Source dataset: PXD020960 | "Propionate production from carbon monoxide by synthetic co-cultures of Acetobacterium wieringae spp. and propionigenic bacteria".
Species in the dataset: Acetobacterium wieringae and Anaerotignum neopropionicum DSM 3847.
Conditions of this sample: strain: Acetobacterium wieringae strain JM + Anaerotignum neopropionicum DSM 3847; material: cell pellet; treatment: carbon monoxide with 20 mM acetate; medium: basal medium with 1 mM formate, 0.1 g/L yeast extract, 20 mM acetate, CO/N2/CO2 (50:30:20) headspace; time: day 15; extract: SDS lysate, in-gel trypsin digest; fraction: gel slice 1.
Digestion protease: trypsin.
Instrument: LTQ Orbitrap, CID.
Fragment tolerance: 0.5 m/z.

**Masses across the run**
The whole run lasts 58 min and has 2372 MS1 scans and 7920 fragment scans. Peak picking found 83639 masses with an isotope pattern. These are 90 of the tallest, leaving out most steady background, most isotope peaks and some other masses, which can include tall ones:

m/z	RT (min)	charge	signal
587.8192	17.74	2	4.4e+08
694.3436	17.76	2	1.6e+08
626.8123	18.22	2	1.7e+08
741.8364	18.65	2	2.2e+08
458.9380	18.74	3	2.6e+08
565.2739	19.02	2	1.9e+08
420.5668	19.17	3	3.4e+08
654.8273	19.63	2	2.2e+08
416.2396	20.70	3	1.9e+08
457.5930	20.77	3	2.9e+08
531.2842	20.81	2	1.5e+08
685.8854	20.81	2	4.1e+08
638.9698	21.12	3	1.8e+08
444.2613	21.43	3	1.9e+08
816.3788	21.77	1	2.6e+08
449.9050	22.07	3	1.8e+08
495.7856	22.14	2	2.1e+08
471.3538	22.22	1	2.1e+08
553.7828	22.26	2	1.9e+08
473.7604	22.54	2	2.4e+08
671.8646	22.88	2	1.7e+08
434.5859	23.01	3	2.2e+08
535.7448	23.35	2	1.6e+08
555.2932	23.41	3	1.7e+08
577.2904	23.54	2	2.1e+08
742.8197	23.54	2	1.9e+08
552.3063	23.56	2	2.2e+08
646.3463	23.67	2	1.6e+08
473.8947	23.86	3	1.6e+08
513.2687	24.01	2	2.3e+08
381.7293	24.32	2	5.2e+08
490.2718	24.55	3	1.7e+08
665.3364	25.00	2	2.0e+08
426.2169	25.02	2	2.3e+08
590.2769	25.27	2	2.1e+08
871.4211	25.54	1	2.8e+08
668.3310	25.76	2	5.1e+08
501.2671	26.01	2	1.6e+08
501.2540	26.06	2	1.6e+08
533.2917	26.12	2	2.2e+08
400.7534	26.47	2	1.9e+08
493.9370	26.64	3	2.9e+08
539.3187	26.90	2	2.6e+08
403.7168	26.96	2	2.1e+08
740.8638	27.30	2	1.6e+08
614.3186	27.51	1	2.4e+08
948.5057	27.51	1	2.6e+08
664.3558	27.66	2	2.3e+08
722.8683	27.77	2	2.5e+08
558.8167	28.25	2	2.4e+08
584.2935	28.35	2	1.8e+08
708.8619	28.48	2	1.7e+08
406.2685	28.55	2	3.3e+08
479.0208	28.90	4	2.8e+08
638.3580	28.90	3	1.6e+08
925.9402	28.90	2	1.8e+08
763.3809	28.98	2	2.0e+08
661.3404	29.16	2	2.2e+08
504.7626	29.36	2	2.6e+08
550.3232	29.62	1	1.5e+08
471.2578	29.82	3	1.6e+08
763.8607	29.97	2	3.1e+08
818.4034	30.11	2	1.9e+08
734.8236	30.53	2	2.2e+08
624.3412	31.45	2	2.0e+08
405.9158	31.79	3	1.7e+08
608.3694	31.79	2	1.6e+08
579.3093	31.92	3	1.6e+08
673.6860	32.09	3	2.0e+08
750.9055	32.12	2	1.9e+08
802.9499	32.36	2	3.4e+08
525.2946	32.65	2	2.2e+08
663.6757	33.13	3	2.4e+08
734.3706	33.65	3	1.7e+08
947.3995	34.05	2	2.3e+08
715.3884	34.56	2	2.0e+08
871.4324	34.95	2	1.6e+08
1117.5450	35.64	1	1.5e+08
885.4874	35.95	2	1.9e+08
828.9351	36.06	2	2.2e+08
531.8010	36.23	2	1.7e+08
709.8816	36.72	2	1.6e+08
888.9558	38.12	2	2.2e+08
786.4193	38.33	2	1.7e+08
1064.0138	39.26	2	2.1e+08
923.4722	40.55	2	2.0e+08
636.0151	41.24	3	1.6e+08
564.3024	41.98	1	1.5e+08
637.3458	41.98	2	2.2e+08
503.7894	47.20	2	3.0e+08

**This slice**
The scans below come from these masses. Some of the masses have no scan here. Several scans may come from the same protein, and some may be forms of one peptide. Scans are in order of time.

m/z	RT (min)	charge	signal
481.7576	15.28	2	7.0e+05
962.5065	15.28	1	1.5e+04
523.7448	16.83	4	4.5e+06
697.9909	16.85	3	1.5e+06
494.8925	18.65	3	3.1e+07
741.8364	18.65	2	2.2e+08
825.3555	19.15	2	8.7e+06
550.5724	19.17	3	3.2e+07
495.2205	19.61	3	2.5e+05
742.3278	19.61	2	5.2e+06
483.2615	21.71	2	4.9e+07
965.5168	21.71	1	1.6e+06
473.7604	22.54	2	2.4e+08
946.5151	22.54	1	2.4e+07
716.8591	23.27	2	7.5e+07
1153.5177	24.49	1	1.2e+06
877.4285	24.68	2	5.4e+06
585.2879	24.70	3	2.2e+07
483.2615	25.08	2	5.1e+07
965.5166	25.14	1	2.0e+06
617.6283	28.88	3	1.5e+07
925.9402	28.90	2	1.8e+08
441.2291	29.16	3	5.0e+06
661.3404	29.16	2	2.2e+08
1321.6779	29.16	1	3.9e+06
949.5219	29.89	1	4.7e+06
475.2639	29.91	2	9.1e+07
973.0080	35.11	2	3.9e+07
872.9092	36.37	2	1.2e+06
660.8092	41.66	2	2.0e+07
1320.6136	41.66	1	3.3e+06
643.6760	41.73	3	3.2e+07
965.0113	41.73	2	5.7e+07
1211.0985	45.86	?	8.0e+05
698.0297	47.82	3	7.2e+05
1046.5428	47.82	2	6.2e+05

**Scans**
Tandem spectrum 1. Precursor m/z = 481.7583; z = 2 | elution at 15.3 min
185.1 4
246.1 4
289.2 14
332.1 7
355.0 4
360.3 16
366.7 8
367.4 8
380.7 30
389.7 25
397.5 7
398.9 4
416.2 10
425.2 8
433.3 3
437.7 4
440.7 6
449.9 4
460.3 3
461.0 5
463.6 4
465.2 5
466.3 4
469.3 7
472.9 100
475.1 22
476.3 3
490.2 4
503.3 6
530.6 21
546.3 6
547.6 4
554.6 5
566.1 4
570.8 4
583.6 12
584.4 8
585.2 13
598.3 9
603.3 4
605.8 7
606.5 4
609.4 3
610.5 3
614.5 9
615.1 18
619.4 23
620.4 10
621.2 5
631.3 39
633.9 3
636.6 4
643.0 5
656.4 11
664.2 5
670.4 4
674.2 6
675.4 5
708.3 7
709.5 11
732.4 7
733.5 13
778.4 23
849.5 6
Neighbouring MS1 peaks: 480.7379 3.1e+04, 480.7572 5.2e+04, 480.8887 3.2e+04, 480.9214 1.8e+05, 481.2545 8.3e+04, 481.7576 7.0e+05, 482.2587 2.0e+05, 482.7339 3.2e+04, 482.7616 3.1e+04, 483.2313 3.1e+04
Possible sequences: {"IAM(+15.99)TGLAGGR": "99%"}
Identified fragments:
185.1 4 b(2)
246.1 4 unassigned
289.2 14 y(3)
332.1 7 b(3)
355.0 4 unassigned
360.3 16 y(4)
366.7 8 unassigned
367.4 8 unassigned
380.7 30 y(8)-H2O^2
389.7 25 y(8)^2
397.5 7 unassigned
398.9 4 unassigned
416.2 10 y(9)-H2O^2 or b(4)-NH3
425.2 8 y(9)^2
433.3 3 b(4)
437.7 4 unassigned
440.7 6 unassigned
449.9 4 unassigned
460.3 3 unassigned
461.0 5 unassigned
463.6 4 unassigned
465.2 5 unassigned
466.3 4 unassigned
469.3 7 unassigned
472.9 100 precursor-H2O^2
475.1 22 unassigned
476.3 3 unassigned
490.2 4 b(5)
503.3 6 unassigned
530.6 21 unassigned
546.3 6 unassigned
547.6 4 unassigned
554.6 5 unassigned
566.1 4 unassigned
570.8 4 unassigned
583.6 12 unassigned
584.4 8 unassigned
585.2 13 b(6)-H2O
598.3 9 unassigned
603.3 4 b(6)
605.8 7 unassigned
606.5 4 unassigned
609.4 3 unassigned
610.5 3 unassigned
614.5 9 y(7)-NH3
615.1 18 unassigned
619.4 23 unassigned
620.4 10 unassigned
621.2 5 unassigned
631.3 39 y(7)
633.9 3 unassigned
636.6 4 unassigned
643.0 5 unassigned
656.4 11 b(7)-H2O
664.2 5 unassigned
670.4 4 unassigned
674.2 6 unassigned
675.4 5 unassigned
708.3 7 unassigned
709.5 11 unassigned
732.4 7 unassigned
733.5 13 unassigned
778.4 23 y(8)
849.5 6 y(9)

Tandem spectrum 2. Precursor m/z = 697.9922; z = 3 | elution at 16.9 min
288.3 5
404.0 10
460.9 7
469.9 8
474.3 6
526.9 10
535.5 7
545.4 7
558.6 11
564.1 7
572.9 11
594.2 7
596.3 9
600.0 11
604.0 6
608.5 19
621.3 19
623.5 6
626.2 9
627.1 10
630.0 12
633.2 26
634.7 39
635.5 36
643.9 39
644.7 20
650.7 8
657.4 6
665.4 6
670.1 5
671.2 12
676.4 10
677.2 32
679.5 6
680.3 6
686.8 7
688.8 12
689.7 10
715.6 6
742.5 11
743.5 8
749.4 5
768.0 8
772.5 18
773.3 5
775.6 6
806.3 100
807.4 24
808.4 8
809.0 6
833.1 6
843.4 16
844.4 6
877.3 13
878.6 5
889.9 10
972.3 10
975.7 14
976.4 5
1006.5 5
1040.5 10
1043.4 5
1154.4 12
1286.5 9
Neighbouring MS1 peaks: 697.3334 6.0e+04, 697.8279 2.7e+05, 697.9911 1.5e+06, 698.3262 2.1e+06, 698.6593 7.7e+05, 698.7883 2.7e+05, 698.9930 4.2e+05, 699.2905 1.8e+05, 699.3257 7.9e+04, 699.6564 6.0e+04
Possible sequences: {"AATAKDNHENYAPLAAM(+15.99)C(+57.02)K": "90%"}
Identified fragments:
288.3 5 unassigned
404.0 10 y(7)^2
460.9 7 unassigned
469.9 8 b(9)^2
474.3 6 y(12)^3
526.9 10 b(10)^2
535.5 7 unassigned
545.4 7 unassigned
558.6 11 unassigned
564.1 7 unassigned
572.9 11 unassigned
594.2 7 unassigned
596.3 9 y(5)
600.0 11 unassigned
604.0 6 unassigned
608.5 19 b(11)^2
621.3 19 unassigned
623.5 6 unassigned
626.2 9 unassigned
627.1 10 unassigned
630.0 12 unassigned
633.2 26 y(11)-H2O^2
634.7 39 b(12)-H2O^2
635.5 36 unassigned
643.9 39 b(12)^2
644.7 20 unassigned
650.7 8 y(17)^3
657.4 6 unassigned
665.4 6 unassigned
670.1 5 unassigned
671.2 12 unassigned
676.4 10 unassigned
677.2 32 unassigned
679.5 6 unassigned
680.3 6 unassigned
686.8 7 unassigned
688.8 12 unassigned
689.7 10 unassigned
715.6 6 unassigned
742.5 11 unassigned
743.5 8 unassigned
749.4 5 unassigned
768.0 8 y(13)^2
772.5 18 unassigned
773.3 5 unassigned
775.6 6 unassigned
806.3 100 y(7)
807.4 24 y(7) 13C
808.4 8 unassigned
809.0 6 unassigned
833.1 6 unassigned
843.4 16 unassigned
844.4 6 unassigned
877.3 13 y(8)
878.6 5 unassigned
889.9 10 unassigned
972.3 10 unassigned
975.7 14 y(17)^2
976.4 5 unassigned
1006.5 5 unassigned
1040.5 10 y(9)
1043.4 5 unassigned
1154.4 12 y(10)
1286.5 9 b(12)

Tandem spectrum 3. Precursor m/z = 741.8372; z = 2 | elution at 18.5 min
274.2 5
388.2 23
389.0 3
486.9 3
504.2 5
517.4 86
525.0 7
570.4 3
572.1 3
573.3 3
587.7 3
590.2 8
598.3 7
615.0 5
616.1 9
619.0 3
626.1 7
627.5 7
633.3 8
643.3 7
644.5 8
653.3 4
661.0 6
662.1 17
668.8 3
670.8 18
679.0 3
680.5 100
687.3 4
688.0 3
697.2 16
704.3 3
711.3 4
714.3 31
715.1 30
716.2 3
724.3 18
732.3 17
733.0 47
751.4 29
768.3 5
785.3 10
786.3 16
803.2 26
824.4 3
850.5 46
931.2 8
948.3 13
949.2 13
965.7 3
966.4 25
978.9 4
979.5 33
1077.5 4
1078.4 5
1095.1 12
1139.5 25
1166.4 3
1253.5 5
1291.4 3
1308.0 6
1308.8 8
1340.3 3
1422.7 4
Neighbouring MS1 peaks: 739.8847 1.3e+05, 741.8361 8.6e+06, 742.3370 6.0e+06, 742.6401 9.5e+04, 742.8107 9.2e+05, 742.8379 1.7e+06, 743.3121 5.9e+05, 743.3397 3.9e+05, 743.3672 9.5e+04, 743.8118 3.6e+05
Possible sequences: {"AASNC(+57.02)EVAYENVR": "99%"}
Identified fragments:
274.2 5 y(2)
388.2 23 y(3)
389.0 3 y(3) 13C
486.9 3 unassigned
504.2 5 b(5)
517.4 86 y(4)
525.0 7 unassigned
570.4 3 y(9)^2
572.1 3 unassigned
573.3 3 unassigned
587.7 3 unassigned
590.2 8 unassigned
598.3 7 unassigned
615.0 5 unassigned
616.1 9 b(6)-NH3
619.0 3 unassigned
626.1 7 unassigned
627.5 7 y(10)^2
633.3 8 b(6)
643.3 7 unassigned
644.5 8 unassigned
653.3 4 unassigned
661.0 6 unassigned
662.1 17 unassigned
668.8 3 unassigned
670.8 18 y(11)^2
679.0 3 unassigned
680.5 100 y(5)
687.3 4 unassigned
688.0 3 unassigned
697.2 16 unassigned
704.3 3 a(7)
711.3 4 unassigned
714.3 31 b(7)-H2O
715.1 30 unassigned
716.2 3 unassigned
724.3 18 unassigned
732.3 17 b(7)
733.0 47 precursor-H2O^2
751.4 29 y(6)
768.3 5 unassigned
785.3 10 b(8)-H2O
786.3 16 b(8)-NH3
803.2 26 b(8)
824.4 3 unassigned
850.5 46 y(7)
931.2 8 unassigned
948.3 13 b(9)-H2O
949.2 13 unassigned
965.7 3 unassigned
966.4 25 b(9)
978.9 4 unassigned
979.5 33 y(8)
1077.5 4 b(10)-H2O
1078.4 5 b(10)-NH3
1095.1 12 unassigned
1139.5 25 y(9)
1166.4 3 unassigned
1253.5 5 y(10)
1291.4 3 unassigned
1308.0 6 unassigned
1308.8 8 b(12)
1340.3 3 unassigned
1422.7 4 unassigned

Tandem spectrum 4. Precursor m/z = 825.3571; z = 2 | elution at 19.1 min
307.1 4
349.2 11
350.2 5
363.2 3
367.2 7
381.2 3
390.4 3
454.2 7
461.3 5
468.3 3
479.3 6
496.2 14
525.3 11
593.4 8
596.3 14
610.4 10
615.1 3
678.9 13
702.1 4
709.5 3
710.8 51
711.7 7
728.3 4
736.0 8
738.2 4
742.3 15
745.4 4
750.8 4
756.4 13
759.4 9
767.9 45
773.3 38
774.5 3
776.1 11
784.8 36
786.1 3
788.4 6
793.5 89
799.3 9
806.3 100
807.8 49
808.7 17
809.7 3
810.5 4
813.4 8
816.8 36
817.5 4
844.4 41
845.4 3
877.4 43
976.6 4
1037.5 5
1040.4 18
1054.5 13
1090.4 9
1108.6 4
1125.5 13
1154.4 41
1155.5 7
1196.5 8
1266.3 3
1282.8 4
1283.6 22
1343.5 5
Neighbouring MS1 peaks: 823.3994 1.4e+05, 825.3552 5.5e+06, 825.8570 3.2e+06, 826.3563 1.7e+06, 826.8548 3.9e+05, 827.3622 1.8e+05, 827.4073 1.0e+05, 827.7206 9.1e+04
Compared with scan 2, this peptide measures about 442.26 Da lighter. The peaks in common include scan 2's y(5), y(7), y(8), y(9) and y(13)^2. Shifted by that mass: scan 2's b(12) to 844.4 (b(7) here).
Possible sequences: {"DNHENYAPLAAM(+15.99)C(+57.02)K": "99%"}
Identified fragments:
307.1 4 y(2)
349.2 11 b(3)-H2O
350.2 5 unassigned
363.2 3 unassigned
367.2 7 b(3)
381.2 3 unassigned
390.4 3 unassigned
454.2 7 y(3)
461.3 5 unassigned
468.3 3 a(4)
479.3 6 unassigned
496.2 14 b(4)
525.3 11 y(4)
593.4 8 b(5)-NH3
596.3 14 y(5)
610.4 10 b(5)
615.1 3 unassigned
678.9 13 unassigned
702.1 4 unassigned
709.5 3 y(6)
710.8 51 y(12)^2
711.7 7 unassigned
728.3 4 unassigned
736.0 8 unassigned
738.2 4 unassigned
742.3 15 unassigned
745.4 4 a(6)
750.8 4 unassigned
756.4 13 b(6)-NH3
759.4 9 unassigned
767.9 45 y(13)^2
773.3 38 b(6)
774.5 3 b(6) 13C
776.1 11 unassigned
784.8 36 unassigned
786.1 3 unassigned
788.4 6 y(7)-H2O
793.5 89 unassigned
799.3 9 unassigned
806.3 100 y(7)
807.8 49 unassigned
808.7 17 unassigned
809.7 3 unassigned
810.5 4 unassigned
813.4 8 unassigned
816.8 36 precursor-H2O^2
817.5 4 unassigned
844.4 41 b(7)
845.4 3 b(7) 13C
877.4 43 y(8)
976.6 4 unassigned
1037.5 5 b(9)-NH3
1040.4 18 y(9)
1054.5 13 b(9)
1090.4 9 unassigned
1108.6 4 b(10)-NH3
1125.5 13 b(10)
1154.4 41 unassigned
1155.5 7 unassigned
1196.5 8 b(11)
1266.3 3 unassigned
1282.8 4 unassigned
1283.6 22 y(11)
1343.5 5 b(12)

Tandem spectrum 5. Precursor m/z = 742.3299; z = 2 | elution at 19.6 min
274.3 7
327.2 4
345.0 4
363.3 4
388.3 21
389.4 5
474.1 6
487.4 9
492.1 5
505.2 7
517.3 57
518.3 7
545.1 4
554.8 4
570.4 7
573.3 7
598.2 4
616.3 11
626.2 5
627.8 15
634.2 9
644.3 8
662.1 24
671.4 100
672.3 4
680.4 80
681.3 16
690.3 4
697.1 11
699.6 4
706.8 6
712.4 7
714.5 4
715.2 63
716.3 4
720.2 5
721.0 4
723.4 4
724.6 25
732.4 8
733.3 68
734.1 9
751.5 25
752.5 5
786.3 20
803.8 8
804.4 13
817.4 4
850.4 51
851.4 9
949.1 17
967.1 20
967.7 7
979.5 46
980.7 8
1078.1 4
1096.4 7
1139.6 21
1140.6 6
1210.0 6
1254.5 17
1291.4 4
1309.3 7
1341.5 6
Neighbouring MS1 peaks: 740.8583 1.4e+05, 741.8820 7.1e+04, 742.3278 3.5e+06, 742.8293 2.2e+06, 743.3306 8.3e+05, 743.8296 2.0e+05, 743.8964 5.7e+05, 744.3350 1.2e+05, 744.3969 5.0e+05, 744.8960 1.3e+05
Against scan 3, the neutral mass is about 0.99 Da heavier. Recurring here: that scan's y(4), y(5), y(6), y(7), y(8), y(9), y(9)^2 and y(10)^2.
Possible sequences: {"AASN(+0.98)C(+57.02)EVAYENVR": "99%"}
Identified fragments:
274.3 7 y(2)
327.2 4 b(4)-H2O
345.0 4 unassigned
363.3 4 unassigned
388.3 21 y(3)
389.4 5 y(3) 13C
474.1 6 unassigned
487.4 9 unassigned
492.1 5 unassigned
505.2 7 b(5)
517.3 57 y(4)
518.3 7 y(4) 13C
545.1 4 unassigned
554.8 4 unassigned
570.4 7 y(9)^2
573.3 7 unassigned
598.2 4 unassigned
616.3 11 b(6)-H2O
626.2 5 unassigned
627.8 15 y(10)^2
634.2 9 b(6)
644.3 8 unassigned
662.1 24 unassigned
671.4 100 y(11)^2
672.3 4 unassigned
680.4 80 y(5)
681.3 16 y(5) 13C
690.3 4 unassigned
697.1 11 unassigned
699.6 4 unassigned
706.8 6 y(12)^2
712.4 7 unassigned
714.5 4 unassigned
715.2 63 b(7)-H2O
716.3 4 unassigned
720.2 5 unassigned
721.0 4 unassigned
723.4 4 unassigned
724.6 25 unassigned
732.4 8 unassigned
733.3 68 unassigned
734.1 9 unassigned
751.5 25 y(6)
752.5 5 y(6) 13C
786.3 20 b(8)-H2O
803.8 8 unassigned
804.4 13 b(8)
817.4 4 unassigned
850.4 51 y(7)
851.4 9 y(7) 13C
949.1 17 unassigned
967.1 20 unassigned
967.7 7 unassigned
979.5 46 y(8)
980.7 8 y(8) 13C
1078.1 4 unassigned
1096.4 7 b(10)
1139.6 21 y(9)
1140.6 6 y(9) 13C
1210.0 6 unassigned
1254.5 17 y(10)
1291.4 4 unassigned
1309.3 7 unassigned
1341.5 6 unassigned

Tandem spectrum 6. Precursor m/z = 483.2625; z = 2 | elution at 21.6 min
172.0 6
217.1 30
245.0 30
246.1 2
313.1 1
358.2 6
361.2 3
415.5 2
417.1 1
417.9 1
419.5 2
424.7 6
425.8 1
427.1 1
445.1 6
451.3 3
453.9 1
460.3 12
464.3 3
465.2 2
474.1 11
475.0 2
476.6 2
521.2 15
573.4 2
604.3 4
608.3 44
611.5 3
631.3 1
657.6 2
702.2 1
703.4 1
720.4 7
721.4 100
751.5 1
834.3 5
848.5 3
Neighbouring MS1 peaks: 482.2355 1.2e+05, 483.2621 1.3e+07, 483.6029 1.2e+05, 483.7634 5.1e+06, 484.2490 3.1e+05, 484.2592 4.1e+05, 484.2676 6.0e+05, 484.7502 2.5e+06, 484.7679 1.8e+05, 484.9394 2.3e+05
Possible sequences: {"MIISGAM(+15.99)KV": "99%"}
Identified fragments:
172.0 6 unassigned
217.1 30 a(2)
245.0 30 b(2)
246.1 2 unassigned
313.1 1 unassigned
358.2 6 b(3)
361.2 3 y(7)^2
415.5 2 unassigned
417.1 1 unassigned
417.9 1 unassigned
419.5 2 unassigned
424.7 6 b(8)^2
425.8 1 unassigned
427.1 1 unassigned
445.1 6 unassigned
451.3 3 unassigned
453.9 1 unassigned
460.3 12 unassigned
464.3 3 y(4)
465.2 2 unassigned
474.1 11 precursor-H2O^2
475.0 2 unassigned
476.6 2 unassigned
521.2 15 y(5)
573.4 2 unassigned
604.3 4 unassigned
608.3 44 y(6)
611.5 3 unassigned
631.3 1 unassigned
657.6 2 unassigned
702.2 1 unassigned
703.4 1 unassigned
720.4 7 b(7)
721.4 100 y(7)
751.5 1 unassigned
834.3 5 y(8)
848.5 3 b(8)

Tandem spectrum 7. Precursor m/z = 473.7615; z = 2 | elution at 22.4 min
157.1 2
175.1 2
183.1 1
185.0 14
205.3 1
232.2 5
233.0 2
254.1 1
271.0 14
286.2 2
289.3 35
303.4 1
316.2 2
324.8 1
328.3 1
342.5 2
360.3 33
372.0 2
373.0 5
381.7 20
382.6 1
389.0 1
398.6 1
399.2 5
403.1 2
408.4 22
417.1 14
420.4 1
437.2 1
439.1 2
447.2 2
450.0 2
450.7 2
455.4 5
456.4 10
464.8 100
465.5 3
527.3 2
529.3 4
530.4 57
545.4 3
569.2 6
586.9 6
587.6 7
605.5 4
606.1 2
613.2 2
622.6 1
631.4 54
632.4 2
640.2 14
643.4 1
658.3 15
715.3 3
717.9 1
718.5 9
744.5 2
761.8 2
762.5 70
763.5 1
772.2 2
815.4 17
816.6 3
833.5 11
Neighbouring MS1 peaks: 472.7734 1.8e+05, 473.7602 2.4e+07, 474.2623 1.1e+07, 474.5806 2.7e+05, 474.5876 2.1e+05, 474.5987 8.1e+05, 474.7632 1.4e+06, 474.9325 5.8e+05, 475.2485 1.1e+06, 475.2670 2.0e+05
Relative to scan 1, this peptide measures about 15.99 Da lighter. Shared peaks include scan 1's b(2), y(3), y(4) and y(7). Shifted by that mass, divided by the ion's charge: that scan's b(3) to 316.2, b(4) to 417.1, b(6) to 587.6, y(8) to 762.5, y(8)^2 to 381.7.
Possible sequences: {"IAMTGLAGGR": "99%"}
Identified fragments:
157.1 2 unassigned
175.1 2 y(1)
183.1 1 unassigned
185.0 14 b(2)
205.3 1 unassigned
232.2 5 y(2)
233.0 2 unassigned
254.1 1 unassigned
271.0 14 unassigned
286.2 2 unassigned
289.3 35 y(3)
303.4 1 unassigned
316.2 2 b(3)
324.8 1 unassigned
328.3 1 unassigned
342.5 2 unassigned
360.3 33 y(4)
372.0 2 unassigned
373.0 5 unassigned
381.7 20 y(8)^2
382.6 1 unassigned
389.0 1 unassigned
398.6 1 unassigned
399.2 5 b(4)-H2O
403.1 2 unassigned
408.4 22 y(9)-H2O^2
417.1 14 b(4)
420.4 1 unassigned
437.2 1 unassigned
439.1 2 unassigned
447.2 2 unassigned
450.0 2 unassigned
450.7 2 unassigned
455.4 5 y(5)-H2O
456.4 10 b(5)-H2O or y(5)-NH3
464.8 100 precursor-H2O^2
465.5 3 unassigned
527.3 2 unassigned
529.3 4 unassigned
530.4 57 y(6)
545.4 3 unassigned
569.2 6 unassigned
586.9 6 unassigned
587.6 7 b(6)
605.5 4 unassigned
606.1 2 unassigned
613.2 2 unassigned
622.6 1 unassigned
631.4 54 y(7)
632.4 2 y(7) 13C
640.2 14 b(7)-H2O
643.4 1 unassigned
658.3 15 b(7)
715.3 3 b(8)
717.9 1 unassigned
718.5 9 unassigned
744.5 2 unassigned
761.8 2 unassigned
762.5 70 y(8)
763.5 1 y(8) 13C
772.2 2 unassigned
815.4 17 y(9)-H2O
816.6 3 unassigned
833.5 11 y(9)

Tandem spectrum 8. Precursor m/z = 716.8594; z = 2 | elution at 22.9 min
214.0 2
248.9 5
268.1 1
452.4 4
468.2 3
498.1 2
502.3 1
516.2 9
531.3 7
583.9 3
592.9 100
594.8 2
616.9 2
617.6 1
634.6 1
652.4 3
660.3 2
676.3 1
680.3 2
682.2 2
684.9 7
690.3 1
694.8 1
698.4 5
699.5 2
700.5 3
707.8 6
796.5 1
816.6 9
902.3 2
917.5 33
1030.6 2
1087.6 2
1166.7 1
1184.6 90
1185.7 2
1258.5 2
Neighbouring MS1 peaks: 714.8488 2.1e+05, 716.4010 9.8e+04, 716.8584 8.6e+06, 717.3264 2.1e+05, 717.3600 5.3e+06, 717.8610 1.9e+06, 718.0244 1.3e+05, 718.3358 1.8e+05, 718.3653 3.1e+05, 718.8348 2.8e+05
Possible sequences: {"TM(+15.99)PGITVGENIER": "99%"}
Identified fragments:
214.0 2 unassigned
248.9 5 unassigned
268.1 1 unassigned
452.4 4 unassigned
468.2 3 unassigned
498.1 2 unassigned
502.3 1 unassigned
516.2 9 b(5)
531.3 7 y(4)
583.9 3 y(11)-H2O^2
592.9 100 y(11)^2
594.8 2 unassigned
616.9 2 unassigned
617.6 1 unassigned
634.6 1 unassigned
652.4 3 unassigned
660.3 2 y(5)
676.3 1 unassigned
680.3 2 unassigned
682.2 2 unassigned
684.9 7 unassigned
690.3 1 unassigned
694.8 1 unassigned
698.4 5 b(7)-H2O
699.5 2 b(7)-H2O 13C
700.5 3 unassigned
707.8 6 precursor-H2O^2
796.5 1 unassigned
816.6 9 y(7)
902.3 2 unassigned
917.5 33 y(8)
1030.6 2 unassigned
1087.6 2 y(10)
1166.7 1 unassigned
1184.6 90 y(11)
1185.7 2 y(11) 13C
1258.5 2 unassigned

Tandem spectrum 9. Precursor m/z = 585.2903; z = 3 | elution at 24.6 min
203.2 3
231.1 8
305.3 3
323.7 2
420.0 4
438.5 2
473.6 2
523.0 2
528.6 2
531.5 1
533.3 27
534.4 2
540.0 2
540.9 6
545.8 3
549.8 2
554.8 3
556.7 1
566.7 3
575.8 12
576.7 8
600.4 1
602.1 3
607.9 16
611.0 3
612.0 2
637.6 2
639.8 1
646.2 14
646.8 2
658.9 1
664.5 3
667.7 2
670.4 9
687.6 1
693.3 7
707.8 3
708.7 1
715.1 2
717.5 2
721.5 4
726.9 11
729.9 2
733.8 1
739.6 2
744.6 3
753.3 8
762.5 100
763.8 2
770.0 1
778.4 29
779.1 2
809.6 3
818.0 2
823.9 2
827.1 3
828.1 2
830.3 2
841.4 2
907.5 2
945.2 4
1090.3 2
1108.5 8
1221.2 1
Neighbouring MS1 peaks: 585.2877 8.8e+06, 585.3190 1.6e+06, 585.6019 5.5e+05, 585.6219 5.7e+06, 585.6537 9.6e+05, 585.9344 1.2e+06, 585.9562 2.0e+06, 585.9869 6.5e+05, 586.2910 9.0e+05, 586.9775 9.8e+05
Possible sequences: {"TEALKDGDDYIIN(+0.98)GTK": "95%"}
Identified fragments:
203.2 3 a(2)
231.1 8 b(2)
305.3 3 y(3)
323.7 2 y(6)^2
420.0 4 y(4)
438.5 2 unassigned
473.6 2 unassigned
523.0 2 unassigned
528.6 2 unassigned
531.5 1 unassigned
533.3 27 y(5)
534.4 2 y(5) 13C
540.0 2 unassigned
540.9 6 unassigned
545.8 3 unassigned
549.8 2 unassigned
554.8 3 b(10)^2
556.7 1 unassigned
566.7 3 unassigned
575.8 12 unassigned
576.7 8 unassigned
600.4 1 unassigned
602.1 3 unassigned
607.9 16 unassigned
611.0 3 unassigned
612.0 2 unassigned
637.6 2 unassigned
639.8 1 unassigned
646.2 14 y(6)
646.8 2 unassigned
658.9 1 unassigned
664.5 3 unassigned
667.7 2 unassigned
670.4 9 y(12)^2
687.6 1 unassigned
693.3 7 unassigned
707.8 3 unassigned
708.7 1 unassigned
715.1 2 unassigned
717.5 2 unassigned
721.5 4 unassigned
726.9 11 y(13)^2
729.9 2 unassigned
733.8 1 unassigned
739.6 2 unassigned
744.6 3 unassigned
753.3 8 unassigned
762.5 100 y(14)^2
763.8 2 unassigned
770.0 1 unassigned
778.4 29 unassigned
779.1 2 unassigned
809.6 3 y(7)
818.0 2 unassigned
823.9 2 unassigned
827.1 3 y(15)^2
828.1 2 unassigned
830.3 2 b(8)
841.4 2 unassigned
907.5 2 unassigned
945.2 4 unassigned
1090.3 2 unassigned
1108.5 8 b(10)
1221.2 1 unassigned

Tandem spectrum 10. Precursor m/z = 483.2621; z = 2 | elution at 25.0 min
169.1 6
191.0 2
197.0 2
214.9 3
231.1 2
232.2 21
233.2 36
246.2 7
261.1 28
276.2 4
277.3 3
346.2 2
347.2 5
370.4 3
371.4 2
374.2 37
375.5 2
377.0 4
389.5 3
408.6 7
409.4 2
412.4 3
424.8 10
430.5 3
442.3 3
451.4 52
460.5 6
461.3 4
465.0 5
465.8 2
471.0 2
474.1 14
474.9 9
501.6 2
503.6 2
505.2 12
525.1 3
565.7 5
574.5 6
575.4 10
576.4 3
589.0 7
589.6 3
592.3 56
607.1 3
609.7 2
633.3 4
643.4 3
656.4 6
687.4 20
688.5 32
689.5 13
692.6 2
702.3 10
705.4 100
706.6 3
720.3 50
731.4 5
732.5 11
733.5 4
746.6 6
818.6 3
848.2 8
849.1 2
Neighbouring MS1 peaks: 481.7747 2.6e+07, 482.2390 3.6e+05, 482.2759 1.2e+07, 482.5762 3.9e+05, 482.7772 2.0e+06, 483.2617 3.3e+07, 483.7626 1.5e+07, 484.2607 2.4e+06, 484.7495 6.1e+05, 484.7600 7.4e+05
The same precursor as scan 6, but 3 min later. A modification may sit on another residue here, which would move the fragments between the two sites. Shared peaks include that scan's b(7), b(8) and b(8)^2.
Possible sequences: {"M(+15.99)IISGAMKV": "99%"}
Identified fragments:
169.1 6 unassigned
191.0 2 unassigned
197.0 2 unassigned
214.9 3 unassigned
231.1 2 unassigned
232.2 21 unassigned
233.2 36 a(2)
246.2 7 y(2)
261.1 28 b(2)
276.2 4 unassigned
277.3 3 unassigned
346.2 2 a(3)
347.2 5 unassigned
370.4 3 unassigned
371.4 2 unassigned
374.2 37 b(3)
375.5 2 unassigned
377.0 4 unassigned
389.5 3 unassigned
408.6 7 unassigned
409.4 2 unassigned
412.4 3 unassigned
424.8 10 b(8)^2
430.5 3 unassigned
442.3 3 unassigned
451.4 52 unassigned
460.5 6 unassigned
461.3 4 unassigned
465.0 5 unassigned
465.8 2 unassigned
471.0 2 unassigned
474.1 14 precursor-H2O^2
474.9 9 unassigned
501.6 2 unassigned
503.6 2 unassigned
505.2 12 y(5)
525.1 3 unassigned
565.7 5 unassigned
574.5 6 unassigned
575.4 10 unassigned
576.4 3 unassigned
589.0 7 unassigned
589.6 3 unassigned
592.3 56 y(6)
607.1 3 unassigned
609.7 2 unassigned
633.3 4 unassigned
643.4 3 unassigned
656.4 6 unassigned
687.4 20 y(7)-H2O
688.5 32 unassigned
689.5 13 unassigned
692.6 2 unassigned
702.3 10 b(7)-H2O
705.4 100 y(7)
706.6 3 y(7) 13C
720.3 50 b(7)
731.4 5 unassigned
732.5 11 unassigned
733.5 4 unassigned
746.6 6 unassigned
818.6 3 y(8)
848.2 8 b(8)
849.1 2 b(8) 13C

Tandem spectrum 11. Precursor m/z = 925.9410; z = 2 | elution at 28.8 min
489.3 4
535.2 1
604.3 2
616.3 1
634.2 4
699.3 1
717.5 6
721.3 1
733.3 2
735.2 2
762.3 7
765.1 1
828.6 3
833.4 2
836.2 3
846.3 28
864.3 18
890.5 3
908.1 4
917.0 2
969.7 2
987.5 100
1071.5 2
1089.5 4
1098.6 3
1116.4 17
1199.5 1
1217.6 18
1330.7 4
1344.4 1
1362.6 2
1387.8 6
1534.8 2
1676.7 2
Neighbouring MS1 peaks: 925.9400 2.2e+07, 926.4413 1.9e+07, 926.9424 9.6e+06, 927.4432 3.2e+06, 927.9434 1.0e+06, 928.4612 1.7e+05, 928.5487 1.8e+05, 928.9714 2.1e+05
Possible sequences: {"VGC(+57.02)FGLTEPGAGTDASGVR": "99%"}
Identified fragments:
489.3 4 y(5)
535.2 1 unassigned
604.3 2 y(6)
616.3 1 b(6)-H2O
634.2 4 b(6)
699.3 1 unassigned
717.5 6 b(7)-H2O
721.3 1 unassigned
733.3 2 unassigned
735.2 2 unassigned
762.3 7 y(8)
765.1 1 unassigned
828.6 3 unassigned
833.4 2 y(9)
836.2 3 a(8)
846.3 28 b(8)-H2O
864.3 18 b(8)
890.5 3 y(10)
908.1 4 unassigned
917.0 2 precursor-H2O^2
969.7 2 unassigned
987.5 100 y(11)
1071.5 2 b(11)-H2O
1089.5 4 b(11)
1098.6 3 y(12)-H2O
1116.4 17 y(12)
1199.5 1 y(13)-H2O
1217.6 18 y(13)
1330.7 4 y(14)
1344.4 1 unassigned
1362.6 2 b(14)
1387.8 6 y(15)
1534.8 2 y(16)
1676.7 2 unassigned

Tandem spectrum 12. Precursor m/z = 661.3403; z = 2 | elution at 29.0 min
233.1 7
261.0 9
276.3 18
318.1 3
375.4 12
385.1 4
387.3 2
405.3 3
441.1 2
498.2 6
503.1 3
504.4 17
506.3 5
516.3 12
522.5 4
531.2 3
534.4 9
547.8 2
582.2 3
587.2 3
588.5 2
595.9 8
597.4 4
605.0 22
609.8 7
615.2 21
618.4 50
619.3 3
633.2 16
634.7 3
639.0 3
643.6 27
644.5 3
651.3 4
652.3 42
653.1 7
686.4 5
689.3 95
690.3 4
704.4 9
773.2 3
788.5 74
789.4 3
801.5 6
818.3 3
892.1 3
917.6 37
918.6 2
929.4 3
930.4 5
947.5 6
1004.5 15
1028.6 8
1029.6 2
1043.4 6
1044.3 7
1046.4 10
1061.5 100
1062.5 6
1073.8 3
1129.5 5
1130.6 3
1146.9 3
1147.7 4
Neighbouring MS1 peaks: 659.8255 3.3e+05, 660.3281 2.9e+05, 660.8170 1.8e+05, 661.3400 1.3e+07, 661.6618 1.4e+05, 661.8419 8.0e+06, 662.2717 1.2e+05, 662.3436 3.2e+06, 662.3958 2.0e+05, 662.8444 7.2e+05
Possible sequences: {"LFGSEVANEVTR": "99%"}
Identified fragments:
233.1 7 a(2)
261.0 9 b(2)
276.3 18 y(2)
318.1 3 b(3)
375.4 12 y(3)
385.1 4 unassigned
387.3 2 b(4)-H2O
405.3 3 b(4)
441.1 2 unassigned
498.2 6 unassigned
503.1 3 unassigned
504.4 17 y(4)
506.3 5 a(5)
516.3 12 b(5)-H2O
522.5 4 unassigned
531.2 3 unassigned
534.4 9 b(5)
547.8 2 unassigned
582.2 3 unassigned
587.2 3 unassigned
588.5 2 unassigned
595.9 8 unassigned
597.4 4 unassigned
605.0 22 y(11)^2
609.8 7 unassigned
615.2 21 b(6)-H2O
618.4 50 y(5)
619.3 3 y(5) 13C
633.2 16 b(6)
634.7 3 unassigned
639.0 3 unassigned
643.6 27 unassigned
644.5 3 unassigned
651.3 4 unassigned
652.3 42 precursor-H2O^2
653.1 7 unassigned
686.4 5 b(7)-H2O
689.3 95 y(6)
690.3 4 y(6) 13C
704.4 9 b(7)
773.2 3 unassigned
788.5 74 y(7)
789.4 3 y(7) 13C
801.5 6 b(8)-NH3
818.3 3 b(8)
892.1 3 unassigned
917.6 37 y(8)
918.6 2 y(8) 13C
929.4 3 b(9)-H2O
930.4 5 b(9)-NH3
947.5 6 b(9)
1004.5 15 y(9)
1028.6 8 b(10)-H2O
1029.6 2 unassigned
1043.4 6 unassigned
1044.3 7 unassigned
1046.4 10 b(10)
1061.5 100 y(10)
1062.5 6 y(10) 13C
1073.8 3 unassigned
1129.5 5 b(11)-H2O
1130.6 3 unassigned
1146.9 3 unassigned
1147.7 4 b(11)

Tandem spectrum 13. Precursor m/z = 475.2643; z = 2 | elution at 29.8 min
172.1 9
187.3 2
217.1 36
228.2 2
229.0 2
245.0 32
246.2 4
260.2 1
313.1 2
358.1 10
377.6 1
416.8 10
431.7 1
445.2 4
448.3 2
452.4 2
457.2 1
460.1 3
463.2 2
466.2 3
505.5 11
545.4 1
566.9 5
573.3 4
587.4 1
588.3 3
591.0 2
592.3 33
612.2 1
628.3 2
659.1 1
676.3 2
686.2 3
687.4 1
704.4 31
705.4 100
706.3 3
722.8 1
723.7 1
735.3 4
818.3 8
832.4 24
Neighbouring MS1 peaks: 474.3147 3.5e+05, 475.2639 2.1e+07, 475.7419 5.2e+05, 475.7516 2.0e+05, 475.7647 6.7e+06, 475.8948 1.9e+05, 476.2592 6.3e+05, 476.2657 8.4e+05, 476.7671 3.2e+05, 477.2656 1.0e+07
Against scan 10, the neutral mass is about 16.00 Da lighter. Recurring here: scan 10's y(2), y(6), y(7) and y(8). Moved by the same mass, divided by the ion's charge: scan 10's b(2) to 245.0, b(3) to 358.1, b(7) to 704.4, b(8) to 832.4, b(8)^2 to 416.8.
Possible sequences: {"MIISGAMKV": "99%"}
Identified fragments:
172.1 9 unassigned
187.3 2 unassigned
217.1 36 a(2)
228.2 2 unassigned
229.0 2 unassigned
245.0 32 b(2)
246.2 4 y(2)
260.2 1 unassigned
313.1 2 unassigned
358.1 10 b(3)
377.6 1 unassigned
416.8 10 b(8)^2
431.7 1 unassigned
445.2 4 b(4)
448.3 2 unassigned
452.4 2 unassigned
457.2 1 unassigned
460.1 3 unassigned
463.2 2 unassigned
466.2 3 precursor-H2O^2
505.5 11 unassigned
545.4 1 unassigned
566.9 5 unassigned
573.3 4 b(6)
587.4 1 unassigned
588.3 3 unassigned
591.0 2 unassigned
592.3 33 y(6)
612.2 1 unassigned
628.3 2 unassigned
659.1 1 unassigned
676.3 2 unassigned
686.2 3 b(7)-H2O
687.4 1 unassigned
704.4 31 b(7)
705.4 100 y(7)
706.3 3 y(7) 13C
722.8 1 unassigned
723.7 1 unassigned
735.3 4 unassigned
818.3 8 y(8)
832.4 24 b(8)

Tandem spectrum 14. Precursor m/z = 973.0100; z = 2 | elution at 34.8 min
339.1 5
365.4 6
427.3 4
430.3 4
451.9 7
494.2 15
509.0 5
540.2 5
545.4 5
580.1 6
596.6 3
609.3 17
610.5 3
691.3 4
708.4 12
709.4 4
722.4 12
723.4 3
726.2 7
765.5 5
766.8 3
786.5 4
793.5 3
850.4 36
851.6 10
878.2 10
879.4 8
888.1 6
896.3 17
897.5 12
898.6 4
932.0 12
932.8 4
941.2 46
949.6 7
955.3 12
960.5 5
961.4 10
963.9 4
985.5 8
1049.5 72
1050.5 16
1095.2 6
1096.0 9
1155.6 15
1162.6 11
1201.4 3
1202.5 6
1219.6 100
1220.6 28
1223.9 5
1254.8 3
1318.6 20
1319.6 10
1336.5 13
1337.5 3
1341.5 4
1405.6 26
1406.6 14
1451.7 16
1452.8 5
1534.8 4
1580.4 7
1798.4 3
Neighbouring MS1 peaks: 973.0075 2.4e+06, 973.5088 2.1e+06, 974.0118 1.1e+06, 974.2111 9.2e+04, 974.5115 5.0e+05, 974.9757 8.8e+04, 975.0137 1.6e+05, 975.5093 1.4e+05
Possible sequences: {"IGIGAQSVGIAQGAIDEAM(+15.99)K": "99%"}
Identified fragments:
339.1 5 unassigned
365.4 6 y(3)
427.3 4 unassigned
430.3 4 unassigned
451.9 7 unassigned
494.2 15 y(4)
509.0 5 unassigned
540.2 5 b(6)
545.4 5 unassigned
580.1 6 unassigned
596.6 3 unassigned
609.3 17 b(7)-H2O or y(5)
610.5 3 unassigned
691.3 4 unassigned
708.4 12 b(8)-H2O
709.4 4 unassigned
722.4 12 y(6)
723.4 3 y(6) 13C
726.2 7 unassigned
765.5 5 b(9)-H2O
766.8 3 unassigned
786.5 4 unassigned
793.5 3 y(7)
850.4 36 y(8)
851.6 10 unassigned
878.2 10 unassigned
879.4 8 unassigned
888.1 6 y(18)^2
896.3 17 unassigned
897.5 12 unassigned
898.6 4 unassigned
932.0 12 unassigned
932.8 4 unassigned
941.2 46 unassigned
949.6 7 b(11)-H2O
955.3 12 unassigned
960.5 5 y(9)-H2O
961.4 10 y(9)-NH3
963.9 4 precursor-H2O^2
985.5 8 unassigned
1049.5 72 y(10)
1050.5 16 y(10) 13C
1095.2 6 unassigned
1096.0 9 unassigned
1155.6 15 unassigned
1162.6 11 y(11)
1201.4 3 unassigned
1202.5 6 y(12)-NH3
1219.6 100 y(12)
1220.6 28 y(12) 13C
1223.9 5 unassigned
1254.8 3 unassigned
1318.6 20 y(13)
1319.6 10 y(13) 13C
1336.5 13 unassigned
1337.5 3 unassigned
1341.5 4 unassigned
1405.6 26 y(14)
1406.6 14 y(14) 13C
1451.7 16 b(16)
1452.8 5 b(16) 13C
1534.8 4 unassigned
1580.4 7 unassigned
1798.4 3 unassigned

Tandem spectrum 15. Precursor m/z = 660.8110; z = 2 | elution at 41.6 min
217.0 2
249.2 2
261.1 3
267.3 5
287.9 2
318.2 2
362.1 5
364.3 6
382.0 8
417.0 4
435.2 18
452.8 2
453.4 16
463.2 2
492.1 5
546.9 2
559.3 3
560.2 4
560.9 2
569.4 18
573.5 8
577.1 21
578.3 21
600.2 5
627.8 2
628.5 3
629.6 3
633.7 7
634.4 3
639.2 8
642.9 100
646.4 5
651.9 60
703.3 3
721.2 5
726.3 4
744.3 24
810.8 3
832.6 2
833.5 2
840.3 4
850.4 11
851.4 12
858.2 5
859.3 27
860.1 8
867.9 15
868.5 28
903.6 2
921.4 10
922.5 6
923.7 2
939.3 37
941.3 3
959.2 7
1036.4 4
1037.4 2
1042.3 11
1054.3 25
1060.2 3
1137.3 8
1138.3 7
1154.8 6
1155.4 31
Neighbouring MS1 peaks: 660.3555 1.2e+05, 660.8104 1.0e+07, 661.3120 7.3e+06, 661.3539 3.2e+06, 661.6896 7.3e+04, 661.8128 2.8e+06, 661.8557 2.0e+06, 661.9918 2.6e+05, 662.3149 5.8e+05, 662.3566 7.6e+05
Possible sequences: {"IFTTNSGFADTF": "99%"}
Identified fragments:
217.0 2 unassigned
249.2 2 unassigned
261.1 3 b(2)
267.3 5 unassigned
287.9 2 unassigned
318.2 2 unassigned
362.1 5 b(3)
364.3 6 unassigned
382.0 8 y(3)
417.0 4 unassigned
435.2 18 a(4)
452.8 2 unassigned
453.4 16 y(4)
463.2 2 b(4)
492.1 5 unassigned
546.9 2 unassigned
559.3 3 b(5)-H2O
560.2 4 b(5)-NH3
560.9 2 unassigned
569.4 18 unassigned
573.5 8 unassigned
577.1 21 b(5)
578.3 21 unassigned
600.2 5 y(5)
627.8 2 unassigned
628.5 3 unassigned
629.6 3 unassigned
633.7 7 unassigned
634.4 3 unassigned
639.2 8 y(6)-H2O
642.9 100 unassigned
646.4 5 unassigned
651.9 60 precursor-H2O^2
703.3 3 b(7)-H2O
721.2 5 b(7)
726.3 4 y(7)-H2O
744.3 24 y(7)
810.8 3 unassigned
832.6 2 unassigned
833.5 2 unassigned
840.3 4 unassigned
850.4 11 b(8)-H2O
851.4 12 b(8)-NH3
858.2 5 y(8)
859.3 27 unassigned
860.1 8 unassigned
867.9 15 unassigned
868.5 28 b(8)
903.6 2 unassigned
921.4 10 b(9)-H2O
922.5 6 b(9)-H2O 13C
923.7 2 unassigned
939.3 37 b(9)
941.3 3 y(9)-H2O
959.2 7 y(9)
1036.4 4 b(10)-H2O
1037.4 2 unassigned
1042.3 11 y(10)-H2O
1054.3 25 b(10)
1060.2 3 unassigned
1137.3 8 b(11)-H2O
1138.3 7 unassigned
1154.8 6 unassigned
1155.4 31 b(11)

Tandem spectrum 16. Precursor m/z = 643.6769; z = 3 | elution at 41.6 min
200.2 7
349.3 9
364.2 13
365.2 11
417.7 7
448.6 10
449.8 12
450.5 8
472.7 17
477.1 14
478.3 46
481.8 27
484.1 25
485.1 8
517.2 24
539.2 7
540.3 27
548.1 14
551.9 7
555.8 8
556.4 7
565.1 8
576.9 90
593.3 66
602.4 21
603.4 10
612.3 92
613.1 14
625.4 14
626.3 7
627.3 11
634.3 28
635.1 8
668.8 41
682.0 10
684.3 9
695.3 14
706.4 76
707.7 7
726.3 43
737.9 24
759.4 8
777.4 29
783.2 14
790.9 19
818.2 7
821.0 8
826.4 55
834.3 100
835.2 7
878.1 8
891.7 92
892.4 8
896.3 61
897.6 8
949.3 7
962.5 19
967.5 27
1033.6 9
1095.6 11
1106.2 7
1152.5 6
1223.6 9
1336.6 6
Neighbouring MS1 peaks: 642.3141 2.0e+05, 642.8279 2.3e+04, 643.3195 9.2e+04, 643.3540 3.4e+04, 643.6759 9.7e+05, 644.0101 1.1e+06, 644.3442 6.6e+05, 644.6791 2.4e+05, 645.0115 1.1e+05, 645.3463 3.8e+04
Against scan 14, this peptide measures about 16.00 Da lighter. Shared peaks include that scan's b(6). Shifted by that mass: that scan's y(3) to 349.3, y(4) to 478.3, y(6) to 706.4, y(7) to 777.4, y(8) to 834.3.
Possible sequences: {"IGIGAQSVGIAQGAIDEAMK": "99%"}
Identified fragments:
200.2 7 unassigned
349.3 9 y(3)
364.2 13 unassigned
365.2 11 unassigned
417.7 7 y(8)^2
448.6 10 b(10)^2
449.8 12 unassigned
450.5 8 unassigned
472.7 17 unassigned
477.1 14 unassigned
478.3 46 y(4)
481.8 27 y(9)^2
484.1 25 b(11)^2
485.1 8 unassigned
517.2 24 y(10)^2
539.2 7 b(12)-H2O^2
540.3 27 b(6)
548.1 14 b(12)^2
551.9 7 unassigned
555.8 8 unassigned
556.4 7 unassigned
565.1 8 unassigned
576.9 90 b(13)^2
593.3 66 y(5)
602.4 21 y(12)^2
603.4 10 unassigned
612.3 92 b(14)^2
613.1 14 unassigned
625.4 14 unassigned
626.3 7 unassigned
627.3 11 b(7)
634.3 28 unassigned
635.1 8 unassigned
668.8 41 b(15)^2
682.0 10 unassigned
684.3 9 unassigned
695.3 14 y(14)^2
706.4 76 y(6)
707.7 7 unassigned
726.3 43 b(8) or b(16)^2
737.9 24 unassigned
759.4 8 unassigned
777.4 29 y(7)
783.2 14 unassigned
790.9 19 b(17)^2
818.2 7 unassigned
821.0 8 unassigned
826.4 55 b(18)^2
834.3 100 y(8)
835.2 7 y(8) 13C
878.1 8 unassigned
891.7 92 b(19)^2
892.4 8 unassigned
896.3 61 unassigned
897.6 8 unassigned
949.3 7 unassigned
962.5 19 y(9)
967.5 27 b(11)
1033.6 9 y(10)
1095.6 11 b(12)
1106.2 7 unassigned
1152.5 6 b(13)
1223.6 9 b(14)
1336.6 6 unassigned

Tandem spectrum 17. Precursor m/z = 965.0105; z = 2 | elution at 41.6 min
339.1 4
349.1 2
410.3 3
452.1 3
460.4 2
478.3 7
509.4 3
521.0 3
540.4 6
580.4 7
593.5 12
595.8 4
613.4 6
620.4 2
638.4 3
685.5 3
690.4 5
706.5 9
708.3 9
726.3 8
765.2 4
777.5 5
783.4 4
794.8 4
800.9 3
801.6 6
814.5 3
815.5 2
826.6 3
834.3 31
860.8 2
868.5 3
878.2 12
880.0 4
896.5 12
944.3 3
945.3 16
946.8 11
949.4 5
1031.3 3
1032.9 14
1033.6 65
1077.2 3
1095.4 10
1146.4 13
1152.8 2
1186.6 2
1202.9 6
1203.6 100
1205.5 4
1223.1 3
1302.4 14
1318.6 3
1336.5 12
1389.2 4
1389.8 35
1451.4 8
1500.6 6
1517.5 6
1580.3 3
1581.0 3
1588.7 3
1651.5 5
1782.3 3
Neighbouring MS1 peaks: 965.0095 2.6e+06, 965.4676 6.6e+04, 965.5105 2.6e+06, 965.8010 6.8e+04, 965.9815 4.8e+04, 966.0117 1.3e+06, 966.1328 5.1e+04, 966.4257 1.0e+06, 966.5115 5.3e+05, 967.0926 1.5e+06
Same neutral mass as scan 16, at another charge and at about the same time. The peaks in common include scan 16's b(6), b(12), y(3), y(4), y(6), y(7), y(8) and y(10).
Possible sequences: {"IGIGAQSVGIAQGAIDEAMK": "99%"}
Identified fragments:
339.1 4 unassigned
349.1 2 y(3)
410.3 3 unassigned
452.1 3 unassigned
460.4 2 unassigned
478.3 7 y(4)
509.4 3 unassigned
521.0 3 unassigned
540.4 6 b(6)
580.4 7 unassigned
593.5 12 y(12)-H2O^2 or y(5)
595.8 4 unassigned
613.4 6 unassigned
620.4 2 unassigned
638.4 3 unassigned
685.5 3 unassigned
690.4 5 unassigned
706.5 9 y(6)
708.3 9 b(8)-H2O
726.3 8 b(8)
765.2 4 unassigned
777.5 5 y(7)
783.4 4 b(9)
794.8 4 y(16)^2
800.9 3 unassigned
801.6 6 unassigned
814.5 3 unassigned
815.5 2 unassigned
826.6 3 unassigned
834.3 31 y(8)
860.8 2 unassigned
868.5 3 a(10)
878.2 12 b(10)-H2O
880.0 4 y(18)^2
896.5 12 b(10)
944.3 3 y(9)-H2O
945.3 16 y(9)-NH3
946.8 11 unassigned
949.4 5 b(11)-H2O
1031.3 3 unassigned
1032.9 14 unassigned
1033.6 65 y(10)
1077.2 3 unassigned
1095.4 10 b(12)
1146.4 13 y(11)
1152.8 2 unassigned
1186.6 2 y(12)-NH3
1202.9 6 unassigned
1203.6 100 y(12)
1205.5 4 b(14)-H2O
1223.1 3 unassigned
1302.4 14 y(13)
1318.6 3 b(15)-H2O
1336.5 12 b(15)
1389.2 4 unassigned
1389.8 35 y(14)
1451.4 8 b(16)
1500.6 6 y(15)-NH3
1517.5 6 unassigned
1580.3 3 unassigned
1581.0 3 unassigned
1588.7 3 y(16)
1651.5 5 unassigned
1782.3 3 unassigned

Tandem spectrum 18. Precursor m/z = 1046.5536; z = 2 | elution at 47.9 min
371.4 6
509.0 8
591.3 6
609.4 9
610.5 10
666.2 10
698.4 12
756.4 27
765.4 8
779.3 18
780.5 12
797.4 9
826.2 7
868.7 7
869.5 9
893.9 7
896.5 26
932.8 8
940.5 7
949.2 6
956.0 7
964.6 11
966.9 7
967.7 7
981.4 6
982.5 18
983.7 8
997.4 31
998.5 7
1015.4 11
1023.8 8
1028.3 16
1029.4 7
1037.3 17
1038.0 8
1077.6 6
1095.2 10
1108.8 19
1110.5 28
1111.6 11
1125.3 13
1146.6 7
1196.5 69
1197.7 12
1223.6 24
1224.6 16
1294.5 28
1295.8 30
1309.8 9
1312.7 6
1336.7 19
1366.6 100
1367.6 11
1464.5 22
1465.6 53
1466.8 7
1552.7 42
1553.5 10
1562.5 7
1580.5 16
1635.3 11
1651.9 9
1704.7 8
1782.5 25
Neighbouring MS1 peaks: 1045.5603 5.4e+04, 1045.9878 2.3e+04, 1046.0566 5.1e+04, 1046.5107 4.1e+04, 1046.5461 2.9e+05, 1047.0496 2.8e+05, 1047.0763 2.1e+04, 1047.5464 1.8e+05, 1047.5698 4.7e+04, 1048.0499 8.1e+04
Against scan 16, the neutral mass is about 163.08 Da heavier. Shared peaks include scan 16's b(14). Moved by the same mass: that scan's y(5) to 756.4 (y(6) here), y(6) to 869.5 (y(7) here), y(7) to 940.5 (y(8) here), y(8) to 997.4 (y(9) here), y(10) to 1196.5 (y(11) here).
Possible sequences: {"IGIGAQSVGIAQGAIDEAMKY": "90%"}
Identified fragments:
371.4 6 unassigned
509.0 8 unassigned
591.3 6 unassigned
609.4 9 unassigned
610.5 10 unassigned
666.2 10 unassigned
698.4 12 a(8)
756.4 27 y(6)
765.4 8 b(9)-H2O
779.3 18 unassigned
780.5 12 unassigned
797.4 9 unassigned
826.2 7 unassigned
868.7 7 unassigned
869.5 9 y(7)
893.9 7 unassigned
896.5 26 b(10)
932.8 8 unassigned
940.5 7 y(8)
949.2 6 unassigned
956.0 7 b(20)^2
964.6 11 unassigned
966.9 7 unassigned
967.7 7 unassigned
981.4 6 unassigned
982.5 18 unassigned
983.7 8 unassigned
997.4 31 y(9)
998.5 7 y(9) 13C
1015.4 11 unassigned
1023.8 8 unassigned
1028.3 16 unassigned
1029.4 7 unassigned
1037.3 17 precursor-H2O^2
1038.0 8 unassigned
1077.6 6 b(12)-H2O
1095.2 10 unassigned
1108.8 19 unassigned
1110.5 28 unassigned
1111.6 11 unassigned
1125.3 13 unassigned
1146.6 7 unassigned
1196.5 69 y(11)
1197.7 12 unassigned
1223.6 24 b(14)
1224.6 16 b(14) 13C
1294.5 28 unassigned
1295.8 30 unassigned
1309.8 9 y(12)
1312.7 6 unassigned
1336.7 19 b(15)
1366.6 100 y(13)
1367.6 11 y(13) 13C
1464.5 22 unassigned
1465.6 53 y(14)
1466.8 7 unassigned
1552.7 42 y(15)
1553.5 10 unassigned
1562.5 7 unassigned
1580.5 16 unassigned
1635.3 11 unassigned
1651.9 9 b(18)
1704.7 8 unassigned
1782.5 25 unassigned

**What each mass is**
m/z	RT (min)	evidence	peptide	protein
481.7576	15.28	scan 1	IAM(+15.99)TGLAGGR	Acyl-CoA dehydrogenase (A0A136WBL6)
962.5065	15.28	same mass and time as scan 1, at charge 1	IAM(+15.99)TGLAGGR	Acyl-CoA dehydrogenase (A0A136WBL6)
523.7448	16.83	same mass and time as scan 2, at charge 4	AATAKDNHENYAPLAAM(+15.99)C(+57.02)K	Acyl-CoA dehydrogenase (A0A136WBL6)
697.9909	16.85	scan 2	AATAKDNHENYAPLAAM(+15.99)C(+57.02)K	Acyl-CoA dehydrogenase (A0A136WBL6)
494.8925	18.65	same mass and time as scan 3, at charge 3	AASNC(+57.02)EVAYENVR	Acyl-CoA dehydrogenase (A0A136WBL6)
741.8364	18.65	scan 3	AASNC(+57.02)EVAYENVR	Acyl-CoA dehydrogenase (A0A136WBL6)
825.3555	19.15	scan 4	DNHENYAPLAAM(+15.99)C(+57.02)K	Acyl-CoA dehydrogenase (A0A136WBL6)
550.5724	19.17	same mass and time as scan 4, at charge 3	DNHENYAPLAAM(+15.99)C(+57.02)K	Acyl-CoA dehydrogenase (A0A136WBL6)
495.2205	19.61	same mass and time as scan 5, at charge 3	AASN(+0.98)C(+57.02)EVAYENVR	Acyl-CoA dehydrogenase (A0A136WBL6)
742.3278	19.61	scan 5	AASN(+0.98)C(+57.02)EVAYENVR	Acyl-CoA dehydrogenase (A0A136WBL6)
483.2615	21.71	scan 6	MIISGAM(+15.99)KV	Acyl-CoA dehydrogenase (A0A136WBL6)
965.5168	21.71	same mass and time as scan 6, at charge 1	MIISGAM(+15.99)KV	Acyl-CoA dehydrogenase (A0A136WBL6)
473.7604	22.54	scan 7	IAMTGLAGGR	Acyl-CoA dehydrogenase (A0A136WBL6)
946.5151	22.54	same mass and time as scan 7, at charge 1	IAMTGLAGGR	Acyl-CoA dehydrogenase (A0A136WBL6)
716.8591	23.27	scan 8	TM(+15.99)PGITVGENIER	Acyl-CoA dehydrogenase (A0A136WBL6)
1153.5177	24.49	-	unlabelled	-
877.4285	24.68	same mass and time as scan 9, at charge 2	TEALKDGDDYIIN(+0.98)GTK	Acyl-CoA dehydrogenase (A0A136WBL6)
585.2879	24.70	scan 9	TEALKDGDDYIIN(+0.98)GTK	Acyl-CoA dehydrogenase (A0A136WBL6)
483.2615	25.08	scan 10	M(+15.99)IISGAMKV	Acyl-CoA dehydrogenase (A0A136WBL6)
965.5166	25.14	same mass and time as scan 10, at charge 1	M(+15.99)IISGAMKV	Acyl-CoA dehydrogenase (A0A136WBL6)
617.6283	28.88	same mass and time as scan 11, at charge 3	VGC(+57.02)FGLTEPGAGTDASGVR	Acyl-CoA dehydrogenase (A0A136WBL6)
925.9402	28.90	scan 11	VGC(+57.02)FGLTEPGAGTDASGVR	Acyl-CoA dehydrogenase (A0A136WBL6)
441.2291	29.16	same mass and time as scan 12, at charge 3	LFGSEVANEVTR	Acyl-CoA dehydrogenase (A0A136WBL6)
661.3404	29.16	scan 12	LFGSEVANEVTR	Acyl-CoA dehydrogenase (A0A136WBL6)
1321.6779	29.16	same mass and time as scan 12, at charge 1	LFGSEVANEVTR	Acyl-CoA dehydrogenase (A0A136WBL6)
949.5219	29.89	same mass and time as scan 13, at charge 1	MIISGAMKV	Acyl-CoA dehydrogenase (A0A136WBL6)
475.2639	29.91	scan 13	MIISGAMKV	Acyl-CoA dehydrogenase (A0A136WBL6)
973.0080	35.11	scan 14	IGIGAQSVGIAQGAIDEAM(+15.99)K	Acyl-CoA dehydrogenase (A0A136WBL6)
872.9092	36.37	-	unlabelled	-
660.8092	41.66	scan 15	IFTTNSGFADTF	Acyl-CoA dehydrogenase (A0A136WBL6)
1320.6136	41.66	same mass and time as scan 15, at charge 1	IFTTNSGFADTF	Acyl-CoA dehydrogenase (A0A136WBL6)
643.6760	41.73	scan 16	IGIGAQSVGIAQGAIDEAMK	Acyl-CoA dehydrogenase (A0A136WBL6)
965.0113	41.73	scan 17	IGIGAQSVGIAQGAIDEAMK	Acyl-CoA dehydrogenase (A0A136WBL6)
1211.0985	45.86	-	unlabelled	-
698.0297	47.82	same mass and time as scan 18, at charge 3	IGIGAQSVGIAQGAIDEAMKY	Acyl-CoA dehydrogenase (A0A136WBL6)
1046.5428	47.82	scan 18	IGIGAQSVGIAQGAIDEAMKY	Acyl-CoA dehydrogenase (A0A136WBL6)

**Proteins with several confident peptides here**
- Scans 1, 2, 3, 4, 5, 6, 7, 8, 9, 10, 11, 12, 13, 14, 15, 16, 17 and 18: 12 peptides of Acyl-CoA dehydrogenase (acdA_1, A0A136WBL6, Anaerotignum neopropionicum). These scans cover residues 120-166, 189-201, 206-218, 234-264, 302-332 and 371-379 of its 379 residues.